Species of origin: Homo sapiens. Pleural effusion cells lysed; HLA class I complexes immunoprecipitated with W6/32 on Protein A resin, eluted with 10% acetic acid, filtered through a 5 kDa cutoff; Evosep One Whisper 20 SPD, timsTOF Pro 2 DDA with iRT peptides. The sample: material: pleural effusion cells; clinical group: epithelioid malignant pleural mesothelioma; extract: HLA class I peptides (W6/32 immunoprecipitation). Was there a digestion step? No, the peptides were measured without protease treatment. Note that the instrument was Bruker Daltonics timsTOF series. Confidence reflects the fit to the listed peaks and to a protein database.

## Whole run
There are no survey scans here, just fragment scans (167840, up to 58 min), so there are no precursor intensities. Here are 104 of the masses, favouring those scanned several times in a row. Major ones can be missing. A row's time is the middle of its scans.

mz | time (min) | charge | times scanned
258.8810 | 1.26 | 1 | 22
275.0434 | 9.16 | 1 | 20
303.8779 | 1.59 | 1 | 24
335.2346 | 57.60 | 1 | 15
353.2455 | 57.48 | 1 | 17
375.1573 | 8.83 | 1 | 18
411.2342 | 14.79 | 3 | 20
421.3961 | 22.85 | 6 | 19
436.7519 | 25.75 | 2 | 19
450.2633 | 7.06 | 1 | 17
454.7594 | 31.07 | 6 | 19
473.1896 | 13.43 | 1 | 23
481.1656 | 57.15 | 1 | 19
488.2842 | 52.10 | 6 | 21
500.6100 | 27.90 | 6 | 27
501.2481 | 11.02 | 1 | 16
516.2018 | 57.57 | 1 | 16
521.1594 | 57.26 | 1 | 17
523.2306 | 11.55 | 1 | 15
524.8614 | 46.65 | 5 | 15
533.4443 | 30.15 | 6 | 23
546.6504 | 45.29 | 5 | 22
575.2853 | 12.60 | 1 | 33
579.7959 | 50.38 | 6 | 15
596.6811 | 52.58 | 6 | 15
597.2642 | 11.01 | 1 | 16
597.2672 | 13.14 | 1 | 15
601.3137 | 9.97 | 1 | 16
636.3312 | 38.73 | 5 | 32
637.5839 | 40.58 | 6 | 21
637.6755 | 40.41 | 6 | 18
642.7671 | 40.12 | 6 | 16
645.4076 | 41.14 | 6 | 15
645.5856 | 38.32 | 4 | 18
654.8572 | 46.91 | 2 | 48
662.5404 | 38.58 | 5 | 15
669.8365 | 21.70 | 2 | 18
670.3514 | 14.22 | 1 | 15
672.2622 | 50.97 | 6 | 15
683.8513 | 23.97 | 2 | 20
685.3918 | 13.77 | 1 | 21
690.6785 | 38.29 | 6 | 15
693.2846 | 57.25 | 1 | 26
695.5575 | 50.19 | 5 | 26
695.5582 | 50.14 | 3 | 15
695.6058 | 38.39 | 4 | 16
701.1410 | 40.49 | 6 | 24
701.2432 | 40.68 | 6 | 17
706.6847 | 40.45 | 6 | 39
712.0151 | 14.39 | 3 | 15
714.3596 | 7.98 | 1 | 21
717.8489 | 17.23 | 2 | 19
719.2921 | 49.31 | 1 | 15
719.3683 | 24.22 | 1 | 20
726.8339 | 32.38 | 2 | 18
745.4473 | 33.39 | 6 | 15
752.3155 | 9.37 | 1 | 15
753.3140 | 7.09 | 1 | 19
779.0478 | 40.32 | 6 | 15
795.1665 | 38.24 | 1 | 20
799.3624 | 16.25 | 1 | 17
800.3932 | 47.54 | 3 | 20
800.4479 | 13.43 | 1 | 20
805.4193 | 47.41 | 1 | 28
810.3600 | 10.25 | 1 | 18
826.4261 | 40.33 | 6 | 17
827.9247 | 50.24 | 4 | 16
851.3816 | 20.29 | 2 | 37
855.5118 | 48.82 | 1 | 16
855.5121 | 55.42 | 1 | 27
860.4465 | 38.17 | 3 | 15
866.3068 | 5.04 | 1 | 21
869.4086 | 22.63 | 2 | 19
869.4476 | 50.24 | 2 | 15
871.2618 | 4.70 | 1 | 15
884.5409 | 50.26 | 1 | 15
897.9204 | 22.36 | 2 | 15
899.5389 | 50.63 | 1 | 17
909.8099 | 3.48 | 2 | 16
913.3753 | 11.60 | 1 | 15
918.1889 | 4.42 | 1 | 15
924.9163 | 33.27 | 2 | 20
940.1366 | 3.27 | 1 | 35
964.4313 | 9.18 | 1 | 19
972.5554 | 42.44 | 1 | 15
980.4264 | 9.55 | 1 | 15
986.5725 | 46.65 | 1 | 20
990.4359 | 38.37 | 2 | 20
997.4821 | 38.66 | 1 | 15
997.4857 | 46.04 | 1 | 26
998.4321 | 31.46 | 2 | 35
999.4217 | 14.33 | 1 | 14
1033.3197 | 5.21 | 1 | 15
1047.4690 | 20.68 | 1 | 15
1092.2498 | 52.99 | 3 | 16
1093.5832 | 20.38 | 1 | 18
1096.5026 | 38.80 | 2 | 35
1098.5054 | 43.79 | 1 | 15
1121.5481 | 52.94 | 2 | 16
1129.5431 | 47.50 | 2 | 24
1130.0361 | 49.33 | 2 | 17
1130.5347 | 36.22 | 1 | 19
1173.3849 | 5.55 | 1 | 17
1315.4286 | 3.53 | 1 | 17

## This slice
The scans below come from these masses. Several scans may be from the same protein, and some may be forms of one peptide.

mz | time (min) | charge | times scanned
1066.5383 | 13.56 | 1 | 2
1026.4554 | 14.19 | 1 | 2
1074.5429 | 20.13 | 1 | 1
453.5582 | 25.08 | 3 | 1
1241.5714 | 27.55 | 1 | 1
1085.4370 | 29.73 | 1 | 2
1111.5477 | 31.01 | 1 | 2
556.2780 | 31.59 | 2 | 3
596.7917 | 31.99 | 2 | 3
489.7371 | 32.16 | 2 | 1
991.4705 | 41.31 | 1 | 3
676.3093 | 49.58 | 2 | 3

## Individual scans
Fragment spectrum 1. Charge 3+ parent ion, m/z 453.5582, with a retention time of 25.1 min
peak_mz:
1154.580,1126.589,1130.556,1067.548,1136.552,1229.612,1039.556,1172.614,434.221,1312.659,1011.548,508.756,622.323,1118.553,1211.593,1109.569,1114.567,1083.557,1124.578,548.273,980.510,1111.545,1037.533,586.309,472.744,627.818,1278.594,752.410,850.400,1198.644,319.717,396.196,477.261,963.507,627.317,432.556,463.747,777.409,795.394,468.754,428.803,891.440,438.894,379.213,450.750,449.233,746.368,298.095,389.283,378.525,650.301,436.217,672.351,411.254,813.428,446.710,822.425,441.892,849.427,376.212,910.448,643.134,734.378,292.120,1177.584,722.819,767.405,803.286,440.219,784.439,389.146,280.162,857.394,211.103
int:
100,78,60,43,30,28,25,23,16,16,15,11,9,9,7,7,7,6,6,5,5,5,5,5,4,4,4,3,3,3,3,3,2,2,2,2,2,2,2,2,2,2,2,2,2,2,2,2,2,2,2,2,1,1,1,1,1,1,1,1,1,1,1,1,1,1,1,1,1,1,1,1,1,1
Sequence: DLNPRRDISSW, 99%
Identified fragments: 211.103 b2-H2O; 292.120 y2; 434.221 b7(2+); 508.756 y8(2+); 622.323 y10(2+); 752.410 b6; 849.427 b7-H2O; 850.400 b7-NH3; 980.510 b8; 1039.556 a9; 1067.548 b9; 1126.589 a10; 1130.556 y9; 1136.552 b10-H2O; 1154.580 b10

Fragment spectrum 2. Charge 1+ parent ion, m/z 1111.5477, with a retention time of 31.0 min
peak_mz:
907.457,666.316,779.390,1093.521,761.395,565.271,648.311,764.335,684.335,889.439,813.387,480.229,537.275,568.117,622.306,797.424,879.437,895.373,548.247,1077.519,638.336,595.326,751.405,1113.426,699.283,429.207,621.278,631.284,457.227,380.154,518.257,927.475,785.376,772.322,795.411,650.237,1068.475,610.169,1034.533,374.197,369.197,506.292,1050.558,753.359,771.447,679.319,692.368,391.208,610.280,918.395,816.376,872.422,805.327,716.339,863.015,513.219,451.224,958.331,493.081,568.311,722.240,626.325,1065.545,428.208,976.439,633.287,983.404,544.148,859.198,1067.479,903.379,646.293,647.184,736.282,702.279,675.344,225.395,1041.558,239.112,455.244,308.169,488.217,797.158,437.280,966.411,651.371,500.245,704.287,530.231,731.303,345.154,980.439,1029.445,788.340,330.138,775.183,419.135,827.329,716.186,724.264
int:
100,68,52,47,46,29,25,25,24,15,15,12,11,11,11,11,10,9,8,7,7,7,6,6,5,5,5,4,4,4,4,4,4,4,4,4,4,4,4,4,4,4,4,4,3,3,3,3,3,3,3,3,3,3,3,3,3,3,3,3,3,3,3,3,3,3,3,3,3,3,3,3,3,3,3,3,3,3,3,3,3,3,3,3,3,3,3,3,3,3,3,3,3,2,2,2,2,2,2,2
Sequence: NAIEHTLQW, 99%
Identified fragments: 239.112 internal HT; 428.208 b4; 451.224 internal AIEH; 537.275 a5; 548.247 b5-NH3; 565.271 b5; 648.311 b6-H2O; 666.316 b6; 684.335 y5; 751.405 a7; 761.395 b7-H2O; 779.390 b7; 813.387 y6; 889.439 b8-H2O; 907.457 b8; 1093.521 parent-H2O

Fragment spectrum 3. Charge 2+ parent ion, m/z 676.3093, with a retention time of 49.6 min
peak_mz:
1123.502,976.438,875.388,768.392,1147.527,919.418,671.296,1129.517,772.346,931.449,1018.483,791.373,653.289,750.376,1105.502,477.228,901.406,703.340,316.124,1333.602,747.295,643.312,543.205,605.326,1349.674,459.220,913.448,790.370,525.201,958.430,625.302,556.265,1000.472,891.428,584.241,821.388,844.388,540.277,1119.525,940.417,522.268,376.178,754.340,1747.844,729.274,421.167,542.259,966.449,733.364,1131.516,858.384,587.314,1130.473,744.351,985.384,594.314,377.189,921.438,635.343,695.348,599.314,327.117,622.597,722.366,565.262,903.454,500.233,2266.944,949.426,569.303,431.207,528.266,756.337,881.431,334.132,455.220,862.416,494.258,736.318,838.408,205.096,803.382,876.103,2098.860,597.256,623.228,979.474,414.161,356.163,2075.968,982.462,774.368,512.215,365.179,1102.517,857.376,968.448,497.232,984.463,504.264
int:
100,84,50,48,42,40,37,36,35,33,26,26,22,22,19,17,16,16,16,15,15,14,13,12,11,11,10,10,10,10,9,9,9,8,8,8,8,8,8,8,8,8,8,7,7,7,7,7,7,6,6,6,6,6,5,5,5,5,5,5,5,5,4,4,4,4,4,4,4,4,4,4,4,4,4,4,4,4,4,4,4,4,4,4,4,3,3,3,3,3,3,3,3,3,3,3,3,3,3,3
Sequence: DLFTKYYSEW, 99%
Identified fragments: 205.096 y1; 316.124 y2-H2O; 334.132 y2; 376.178 b3; 414.161 internal YYS; 421.167 y3; 455.220 internal KYY; 459.220 b4-H2O; 477.228 b4; 540.277 internal FTKY; 542.259 internal KYYS; 543.205 internal YYSE; 556.265 internal TKYY; 565.262 b9-H2O(2+); 584.241 y4; 587.314 b5-H2O; 605.326 b5; 729.274 y5-H2O; 747.295 y5; 750.376 b6-H2O; 768.392 b6; 857.376 y6-H2O; 875.388 y6; 903.454 a7; 913.448 b7-H2O; 931.449 b7; 958.430 y7-H2O; 976.438 y7; 1000.472 b8-H2O; 1018.483 b8; 1105.502 y8-H2O; 1119.525 a9; 1123.502 y8; 1129.517 b9-H2O; 1147.527 b9

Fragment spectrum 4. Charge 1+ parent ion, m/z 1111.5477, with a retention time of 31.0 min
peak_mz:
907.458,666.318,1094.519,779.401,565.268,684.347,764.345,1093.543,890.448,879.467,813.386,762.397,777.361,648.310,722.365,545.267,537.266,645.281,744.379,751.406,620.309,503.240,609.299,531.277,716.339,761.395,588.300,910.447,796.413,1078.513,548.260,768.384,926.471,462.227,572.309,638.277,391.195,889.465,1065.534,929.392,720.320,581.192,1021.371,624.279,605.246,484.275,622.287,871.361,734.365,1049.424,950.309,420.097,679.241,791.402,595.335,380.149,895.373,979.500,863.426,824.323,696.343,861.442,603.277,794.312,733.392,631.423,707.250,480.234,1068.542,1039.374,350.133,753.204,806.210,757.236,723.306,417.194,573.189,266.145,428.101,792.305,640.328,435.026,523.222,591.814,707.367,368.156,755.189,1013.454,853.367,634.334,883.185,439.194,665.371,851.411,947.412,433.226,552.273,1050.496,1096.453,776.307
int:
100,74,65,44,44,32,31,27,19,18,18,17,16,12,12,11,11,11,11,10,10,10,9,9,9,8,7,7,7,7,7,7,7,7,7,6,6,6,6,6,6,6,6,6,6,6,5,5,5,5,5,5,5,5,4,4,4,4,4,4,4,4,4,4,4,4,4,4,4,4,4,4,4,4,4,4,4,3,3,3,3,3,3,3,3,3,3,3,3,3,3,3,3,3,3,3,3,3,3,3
Same precursor as scan 2 and at about the same time. Recurring here: scan 2's b5, b6, b7, b8, y5 and y6.
Sequence: NAIEHTLQW, 99%
Identified fragments: 368.156 internal EHT; 565.268 b5; 648.310 b6-H2O; 666.318 b6; 684.347 y5; 751.406 a7; 761.395 b7-H2O; 779.401 b7; 813.386 y6; 879.467 a8; 907.458 b8; 926.471 y7; 979.500 y8-H2O; 1093.543 parent-H2O; 1094.519 parent-NH3

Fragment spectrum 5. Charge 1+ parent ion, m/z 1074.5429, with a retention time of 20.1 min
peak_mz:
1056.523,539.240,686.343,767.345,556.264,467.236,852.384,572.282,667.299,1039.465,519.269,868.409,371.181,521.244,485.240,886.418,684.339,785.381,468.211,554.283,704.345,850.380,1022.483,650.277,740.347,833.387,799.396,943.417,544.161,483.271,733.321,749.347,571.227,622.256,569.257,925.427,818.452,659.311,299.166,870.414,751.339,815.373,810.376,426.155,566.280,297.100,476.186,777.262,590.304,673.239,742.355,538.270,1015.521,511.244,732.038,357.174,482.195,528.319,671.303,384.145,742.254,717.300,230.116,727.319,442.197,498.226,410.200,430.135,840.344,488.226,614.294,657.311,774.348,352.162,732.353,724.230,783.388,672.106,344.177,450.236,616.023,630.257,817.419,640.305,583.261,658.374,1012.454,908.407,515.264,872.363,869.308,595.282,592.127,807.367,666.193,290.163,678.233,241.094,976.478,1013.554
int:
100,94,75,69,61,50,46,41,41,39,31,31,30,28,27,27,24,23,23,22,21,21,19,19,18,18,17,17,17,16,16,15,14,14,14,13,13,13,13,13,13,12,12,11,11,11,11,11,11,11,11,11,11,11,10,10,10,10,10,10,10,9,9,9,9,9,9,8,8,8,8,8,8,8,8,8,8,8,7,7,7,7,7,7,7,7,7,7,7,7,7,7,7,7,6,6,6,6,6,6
Sequence: QEINAQTTGL, 99%
Identified fragments: 230.116 a2; 290.163 y3; 299.166 internal INA; 357.174 internal EIN; 371.181 b3; 485.240 b4; 519.269 y5; 538.270 b5-H2O; 539.240 b5-NH3; 556.264 b5; 572.282 y6-H2O; 590.304 y6; 667.299 b6-NH3; 684.339 b6; 686.343 y7-H2O; 704.345 y7; 767.345 b7-H2O; 785.381 b7; 799.396 y8-H2O; 817.419 y8; 868.409 b8-H2O; 886.418 b8; 925.427 b9-H2O; 943.417 b9; 1056.523 parent-H2O

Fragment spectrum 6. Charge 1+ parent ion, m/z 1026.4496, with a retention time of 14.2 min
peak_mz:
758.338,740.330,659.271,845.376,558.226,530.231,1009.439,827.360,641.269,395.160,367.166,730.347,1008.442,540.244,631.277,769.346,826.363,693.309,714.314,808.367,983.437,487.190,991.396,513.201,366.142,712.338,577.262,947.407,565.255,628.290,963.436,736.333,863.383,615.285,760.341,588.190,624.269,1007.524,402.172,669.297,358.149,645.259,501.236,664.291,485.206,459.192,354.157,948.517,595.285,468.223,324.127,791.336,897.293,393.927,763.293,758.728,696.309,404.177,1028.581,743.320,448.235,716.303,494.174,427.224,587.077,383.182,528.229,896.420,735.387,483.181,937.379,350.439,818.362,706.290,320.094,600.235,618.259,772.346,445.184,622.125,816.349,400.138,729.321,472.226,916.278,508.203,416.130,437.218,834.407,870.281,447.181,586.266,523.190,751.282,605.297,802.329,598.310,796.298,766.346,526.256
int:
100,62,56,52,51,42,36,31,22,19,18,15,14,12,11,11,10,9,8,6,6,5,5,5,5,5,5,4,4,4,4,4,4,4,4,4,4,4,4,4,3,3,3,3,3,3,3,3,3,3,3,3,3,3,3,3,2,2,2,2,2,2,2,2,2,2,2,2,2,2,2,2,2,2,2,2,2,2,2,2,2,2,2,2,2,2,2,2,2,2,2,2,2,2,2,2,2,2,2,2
Sequence: AEGHYTVSY, 99%
Identified fragments: 324.127 internal EGH; 358.149 internal GHY; 367.166 a4; 395.160 b4; 402.172 internal HYT; 459.192 internal GHYT; 487.190 internal EGHY; 501.236 internal HYTV; 530.231 a5; 558.226 b5; 631.277 a6; 641.269 b6-H2O; 659.271 b6; 730.347 a7; 740.330 b7-H2O; 758.338 b7; 769.346 y6; 808.367 y7-H2O; 826.363 y7; 827.360 b8-H2O; 845.376 b8; 937.379 y8-H2O; 1008.442 parent-H2O

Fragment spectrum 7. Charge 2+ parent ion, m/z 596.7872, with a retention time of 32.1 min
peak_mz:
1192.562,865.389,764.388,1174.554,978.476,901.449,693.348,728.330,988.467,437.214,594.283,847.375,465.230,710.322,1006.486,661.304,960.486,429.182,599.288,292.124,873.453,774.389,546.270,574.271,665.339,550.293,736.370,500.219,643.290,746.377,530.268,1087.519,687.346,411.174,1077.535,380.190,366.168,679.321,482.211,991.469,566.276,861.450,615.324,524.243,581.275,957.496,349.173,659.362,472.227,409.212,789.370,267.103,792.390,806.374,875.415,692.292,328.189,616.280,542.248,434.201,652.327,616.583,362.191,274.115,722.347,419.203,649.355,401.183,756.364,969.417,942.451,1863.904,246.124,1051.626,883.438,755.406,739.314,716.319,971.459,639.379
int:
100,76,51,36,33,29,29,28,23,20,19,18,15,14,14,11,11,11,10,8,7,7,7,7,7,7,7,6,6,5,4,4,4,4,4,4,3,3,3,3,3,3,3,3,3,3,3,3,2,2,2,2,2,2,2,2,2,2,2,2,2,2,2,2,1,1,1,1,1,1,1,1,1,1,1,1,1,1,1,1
Sequence: DVIHEVAHSW, 99%
Identified fragments: 267.103 internal HE; 274.115 y2-H2O; 292.124 y2; 328.189 b3; 366.168 internal HEV; 380.190 internal IHE; 411.174 y3-H2O; 429.182 y3; 437.214 internal HEVA; 482.211 y4-H2O; 500.219 y4; 530.268 y9-H2O(2+); 581.275 y5-H2O; 594.283 b5; 599.288 y5; 693.348 b6; 710.322 y6-H2O; 728.330 y6; 746.377 b7-H2O; 764.388 b7; 847.375 y7-H2O; 865.389 y7; 873.453 a8; 883.438 b8-H2O; 901.449 b8; 960.486 a9; 978.476 y8; 988.467 b9; 1077.535 y9; 1192.562 parent

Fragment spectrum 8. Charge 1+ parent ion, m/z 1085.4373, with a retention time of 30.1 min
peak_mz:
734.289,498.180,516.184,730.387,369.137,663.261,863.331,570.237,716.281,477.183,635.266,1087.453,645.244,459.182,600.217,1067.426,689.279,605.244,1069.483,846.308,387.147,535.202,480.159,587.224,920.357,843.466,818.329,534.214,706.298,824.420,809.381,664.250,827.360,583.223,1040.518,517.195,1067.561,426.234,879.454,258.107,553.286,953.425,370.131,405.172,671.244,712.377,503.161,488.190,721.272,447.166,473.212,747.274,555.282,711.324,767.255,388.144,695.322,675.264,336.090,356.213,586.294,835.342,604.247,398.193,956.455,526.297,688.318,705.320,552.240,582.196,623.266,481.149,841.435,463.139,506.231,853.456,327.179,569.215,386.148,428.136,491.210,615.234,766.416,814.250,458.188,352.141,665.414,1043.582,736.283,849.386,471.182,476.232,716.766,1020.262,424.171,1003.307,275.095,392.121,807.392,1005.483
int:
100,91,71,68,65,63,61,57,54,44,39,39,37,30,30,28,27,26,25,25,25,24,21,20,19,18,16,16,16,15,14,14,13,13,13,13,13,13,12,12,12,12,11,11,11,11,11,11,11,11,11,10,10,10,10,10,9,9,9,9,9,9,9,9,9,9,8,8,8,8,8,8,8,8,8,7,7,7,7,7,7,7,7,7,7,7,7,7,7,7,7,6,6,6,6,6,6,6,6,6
Sequence: EEQEFAEGF, 99%
Identified fragments: 258.107 internal AEG; 352.141 y3; 387.147 b3; 388.144 b3 13C; 405.172 y4-H2O; 488.190 a4; 498.180 b4-H2O; 516.184 b4; 517.195 b4 13C; 534.214 internal EQEF; 552.240 y5-H2O; 570.237 y5; 635.266 a5; 645.244 b5-H2O; 663.261 b5; 706.298 a6; 716.281 b6-H2O; 734.289 b6; 827.360 y7; 835.342 a7; 846.308 b7-NH3; 863.331 b7; 920.357 b8; 1067.426 parent-H2O

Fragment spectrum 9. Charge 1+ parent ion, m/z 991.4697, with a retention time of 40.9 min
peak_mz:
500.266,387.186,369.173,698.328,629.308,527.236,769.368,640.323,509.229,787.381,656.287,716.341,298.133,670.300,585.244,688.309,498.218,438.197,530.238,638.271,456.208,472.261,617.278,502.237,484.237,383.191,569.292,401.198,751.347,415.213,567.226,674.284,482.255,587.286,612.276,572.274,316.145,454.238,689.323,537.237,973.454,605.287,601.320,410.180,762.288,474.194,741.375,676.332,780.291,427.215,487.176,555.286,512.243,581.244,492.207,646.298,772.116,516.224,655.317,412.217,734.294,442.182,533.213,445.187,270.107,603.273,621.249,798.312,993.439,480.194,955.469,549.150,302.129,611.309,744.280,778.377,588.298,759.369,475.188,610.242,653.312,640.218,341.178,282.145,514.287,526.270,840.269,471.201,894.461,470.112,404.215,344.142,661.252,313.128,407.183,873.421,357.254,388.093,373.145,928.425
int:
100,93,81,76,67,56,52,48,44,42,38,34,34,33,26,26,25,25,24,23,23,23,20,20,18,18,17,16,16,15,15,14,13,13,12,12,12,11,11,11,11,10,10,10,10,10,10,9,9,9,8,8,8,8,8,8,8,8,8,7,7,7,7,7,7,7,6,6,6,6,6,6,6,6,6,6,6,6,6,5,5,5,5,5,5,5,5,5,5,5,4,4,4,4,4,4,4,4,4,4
Sequence: DVTAIESAW, 99%
Identified fragments: 316.145 b3; 369.173 b4-H2O; 387.186 b4; 401.198 internal AIES; 415.213 internal TAIE; 474.194 y4-H2O; 482.255 b5-H2O; 492.207 y4; 500.266 b5; 587.286 y5-H2O; 588.298 y5-H2O 13C; 601.320 a6; 605.287 y5; 611.309 b6-H2O; 629.308 b6; 676.332 y6; 698.328 b7-H2O; 716.341 b7; 759.369 y7-H2O; 769.368 b8-H2O; 787.381 b8; 973.454 parent-H2O

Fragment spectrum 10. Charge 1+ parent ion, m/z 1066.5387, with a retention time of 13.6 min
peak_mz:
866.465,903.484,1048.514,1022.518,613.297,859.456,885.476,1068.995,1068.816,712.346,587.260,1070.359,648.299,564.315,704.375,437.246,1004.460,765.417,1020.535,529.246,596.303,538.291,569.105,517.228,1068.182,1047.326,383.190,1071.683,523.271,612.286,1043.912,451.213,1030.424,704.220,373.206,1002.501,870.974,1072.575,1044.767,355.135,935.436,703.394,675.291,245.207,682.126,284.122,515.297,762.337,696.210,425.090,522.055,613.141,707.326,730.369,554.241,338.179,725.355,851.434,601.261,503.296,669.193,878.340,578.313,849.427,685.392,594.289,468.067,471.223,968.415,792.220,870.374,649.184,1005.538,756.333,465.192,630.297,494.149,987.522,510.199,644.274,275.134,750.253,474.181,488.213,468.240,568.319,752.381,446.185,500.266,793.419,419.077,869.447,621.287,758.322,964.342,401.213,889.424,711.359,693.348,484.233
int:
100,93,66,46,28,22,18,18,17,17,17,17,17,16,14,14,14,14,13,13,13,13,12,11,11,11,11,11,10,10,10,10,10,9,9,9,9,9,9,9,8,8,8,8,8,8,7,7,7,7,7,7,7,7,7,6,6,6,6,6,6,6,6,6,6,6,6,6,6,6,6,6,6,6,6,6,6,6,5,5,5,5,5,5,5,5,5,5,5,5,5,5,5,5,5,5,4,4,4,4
Sequence: AETVQTVRY, 99%
Identified fragments: 338.179 y2; 383.190 b4-H2O; 437.246 y3; 529.246 b5; 538.291 y4; 612.286 b6-H2O; 630.297 b6; 711.359 b7-H2O; 712.346 b7-NH3; 765.417 y6; 849.427 y7-NH3; 866.465 y7; 885.476 b8; 1048.514 parent-H2O

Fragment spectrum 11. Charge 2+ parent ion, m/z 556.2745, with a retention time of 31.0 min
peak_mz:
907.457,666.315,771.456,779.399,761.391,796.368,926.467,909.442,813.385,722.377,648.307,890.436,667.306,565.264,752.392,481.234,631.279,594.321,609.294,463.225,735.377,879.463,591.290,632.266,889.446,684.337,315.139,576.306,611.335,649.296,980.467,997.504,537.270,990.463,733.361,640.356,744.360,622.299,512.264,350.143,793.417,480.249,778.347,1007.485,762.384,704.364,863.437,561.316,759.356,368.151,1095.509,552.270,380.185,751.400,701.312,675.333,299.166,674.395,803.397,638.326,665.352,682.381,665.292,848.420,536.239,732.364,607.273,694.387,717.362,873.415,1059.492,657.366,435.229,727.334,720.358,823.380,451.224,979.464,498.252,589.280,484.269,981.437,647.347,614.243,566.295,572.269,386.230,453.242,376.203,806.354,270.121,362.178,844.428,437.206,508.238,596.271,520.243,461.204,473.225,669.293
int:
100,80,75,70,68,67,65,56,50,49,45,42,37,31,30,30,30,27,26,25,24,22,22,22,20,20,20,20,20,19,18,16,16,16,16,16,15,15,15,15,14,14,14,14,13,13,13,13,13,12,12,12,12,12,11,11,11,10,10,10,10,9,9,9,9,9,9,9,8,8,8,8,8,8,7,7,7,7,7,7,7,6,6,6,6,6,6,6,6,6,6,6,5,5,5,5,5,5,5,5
Same neutral mass as scan 2, in a different charge state and at about the same time. The peaks in common include that scan's b5, b6, b7, b8, y5 and y6.
Sequence: NAIEHTLQW, 99%
Identified fragments: 299.166 b3; 315.139 y2-H2O; 350.143 internal EHT-H2O; 362.178 internal IEH-H2O; 368.151 internal EHT; 380.185 internal IEH; 451.224 internal AIEH; 480.249 internal HTLQ; 481.234 internal IEHT; 537.270 a5; 565.264 b5; 638.326 a6; 648.307 b6-H2O; 666.315 b6; 684.337 y5; 751.400 a7; 761.391 b7-H2O; 762.384 b7-H2O 13C; 779.399 b7; 813.385 y6; 879.463 a8; 889.446 b8-H2O; 890.436 b8-NH3; 907.457 b8; 909.442 y7-NH3; 926.467 y7; 997.504 y8

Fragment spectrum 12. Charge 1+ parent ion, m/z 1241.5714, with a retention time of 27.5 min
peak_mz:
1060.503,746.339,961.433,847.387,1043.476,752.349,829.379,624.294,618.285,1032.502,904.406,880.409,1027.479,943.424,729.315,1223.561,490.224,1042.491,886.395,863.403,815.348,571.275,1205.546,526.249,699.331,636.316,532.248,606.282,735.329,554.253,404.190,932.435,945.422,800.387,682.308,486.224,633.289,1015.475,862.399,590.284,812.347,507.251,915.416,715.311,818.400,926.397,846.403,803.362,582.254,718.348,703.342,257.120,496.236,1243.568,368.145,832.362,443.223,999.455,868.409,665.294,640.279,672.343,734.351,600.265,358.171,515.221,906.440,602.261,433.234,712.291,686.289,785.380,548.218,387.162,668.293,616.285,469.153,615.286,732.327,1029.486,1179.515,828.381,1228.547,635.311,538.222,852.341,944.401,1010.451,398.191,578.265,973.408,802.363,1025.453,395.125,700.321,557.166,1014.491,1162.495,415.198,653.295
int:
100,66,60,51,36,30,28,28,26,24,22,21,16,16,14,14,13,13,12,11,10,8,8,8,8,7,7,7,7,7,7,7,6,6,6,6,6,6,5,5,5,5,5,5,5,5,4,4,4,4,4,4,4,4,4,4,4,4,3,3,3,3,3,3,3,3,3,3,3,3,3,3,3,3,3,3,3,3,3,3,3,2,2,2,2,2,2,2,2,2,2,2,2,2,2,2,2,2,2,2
Sequence: DVFQQQTGGVY, 99%
Identified fragments: 257.120 internal QQ; 358.171 internal QQT; 404.190 internal FQQ; 486.224 internal QQQT; 490.224 b4; 496.236 y5; 532.248 internal FQQQ; 590.284 a5; 600.265 b5-H2O; 606.282 y6-H2O; 618.285 b5; 624.294 y6; 718.348 a6; 729.315 b6-NH3; 734.351 y7-H2O; 735.329 y7-NH3; 746.339 b6; 752.349 y7; 829.379 b7-H2O; 847.387 b7; 862.399 y8-H2O; 880.409 y8; 886.395 b8-H2O; 904.406 b8; 943.424 b9-H2O; 944.401 b9-NH3; 961.433 b9; 1010.451 y9-NH3; 1027.479 y9; 1032.502 a10; 1042.491 b10-H2O; 1043.476 b10-NH3; 1060.503 b10; 1223.561 parent-H2O

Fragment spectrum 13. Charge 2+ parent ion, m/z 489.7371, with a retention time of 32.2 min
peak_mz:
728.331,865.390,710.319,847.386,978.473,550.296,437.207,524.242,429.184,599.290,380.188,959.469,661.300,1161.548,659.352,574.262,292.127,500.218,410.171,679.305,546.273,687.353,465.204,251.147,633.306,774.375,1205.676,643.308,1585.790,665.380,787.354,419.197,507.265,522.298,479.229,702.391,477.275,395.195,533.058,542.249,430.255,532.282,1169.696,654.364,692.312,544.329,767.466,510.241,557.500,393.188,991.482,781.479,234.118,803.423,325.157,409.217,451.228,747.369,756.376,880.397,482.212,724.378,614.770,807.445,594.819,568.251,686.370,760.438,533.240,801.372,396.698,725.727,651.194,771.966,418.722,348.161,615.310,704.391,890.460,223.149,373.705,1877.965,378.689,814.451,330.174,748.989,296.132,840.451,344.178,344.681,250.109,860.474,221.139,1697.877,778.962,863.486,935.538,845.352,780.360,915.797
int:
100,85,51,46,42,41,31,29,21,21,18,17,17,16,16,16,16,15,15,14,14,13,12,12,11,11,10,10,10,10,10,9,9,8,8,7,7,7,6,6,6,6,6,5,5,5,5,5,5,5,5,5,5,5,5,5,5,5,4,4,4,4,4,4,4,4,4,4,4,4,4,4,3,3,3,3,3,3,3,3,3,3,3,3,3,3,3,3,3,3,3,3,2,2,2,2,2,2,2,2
Relative to scan 7, the neutral mass is about 214.10 Da lighter. Shared peaks include scan 7's y2, y3, y4, y5, y6 and y7. Shifted by that mass: scan 7's b5 to 380.188 (b3 here), b7 to 550.296 (b5 here), b8 to 687.353 (b6 here), b9 to 774.375 (b7 here).
Sequence: IHEVAHSW, 99%
Identified fragments: 223.149 a2; 251.147 b2; 292.127 y2; 296.132 internal AHS; 344.178 b6(2+); 378.689 b7-H2O(2+); 380.188 b3; 395.195 internal VAHS; 429.184 y3; 437.207 internal HEVA; 482.212 y4-H2O; 500.218 y4; 522.298 a5; 532.282 b5-H2O; 550.296 b5; 599.290 y5; 659.352 a6; 687.353 b6; 710.319 y6-H2O; 728.331 y6; 756.376 b7-H2O; 774.375 b7; 847.386 y7-H2O; 865.390 y7; 978.473 parent

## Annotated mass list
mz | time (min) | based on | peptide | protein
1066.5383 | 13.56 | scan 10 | AETVQTVRY | SPART
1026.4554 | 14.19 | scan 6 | AEGHYTVSY | SPART
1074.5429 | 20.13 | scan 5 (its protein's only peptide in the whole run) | QEINAQTTGL | CRADD (rests on one peptide)
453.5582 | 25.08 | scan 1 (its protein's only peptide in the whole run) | DLNPRRDISSW | CISD3 (rests on one peptide)
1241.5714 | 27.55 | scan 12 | DVFQQQTGGVY | SUMO2
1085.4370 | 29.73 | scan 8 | EEQEFAEGF | JUND
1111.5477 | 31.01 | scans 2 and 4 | NAIEHTLQW | UBA1
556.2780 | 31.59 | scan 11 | NAIEHTLQW | UBA1
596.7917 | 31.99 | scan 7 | DVIHEVAHSW | RNPEPL1
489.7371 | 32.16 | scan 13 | IHEVAHSW | RNPEPL1
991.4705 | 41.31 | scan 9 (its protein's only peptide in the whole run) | DVTAIESAW | DHX35 (rests on one peptide)
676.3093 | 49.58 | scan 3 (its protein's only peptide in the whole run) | DLFTKYYSEW | PPP2R3C (rests on one peptide)

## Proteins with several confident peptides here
- Scans 6 and 10: 2 peptides of Spartin (SPART, Q8N0X7). These scans cover residues 179-187 and 569-577 of its 666 residues.
- Scans 7 and 13: 2 peptides of Aminopeptidase RNPEPL1 (RNPEPL1, Q9HAU8). These scans cover residues 350-359 of its 725 residues.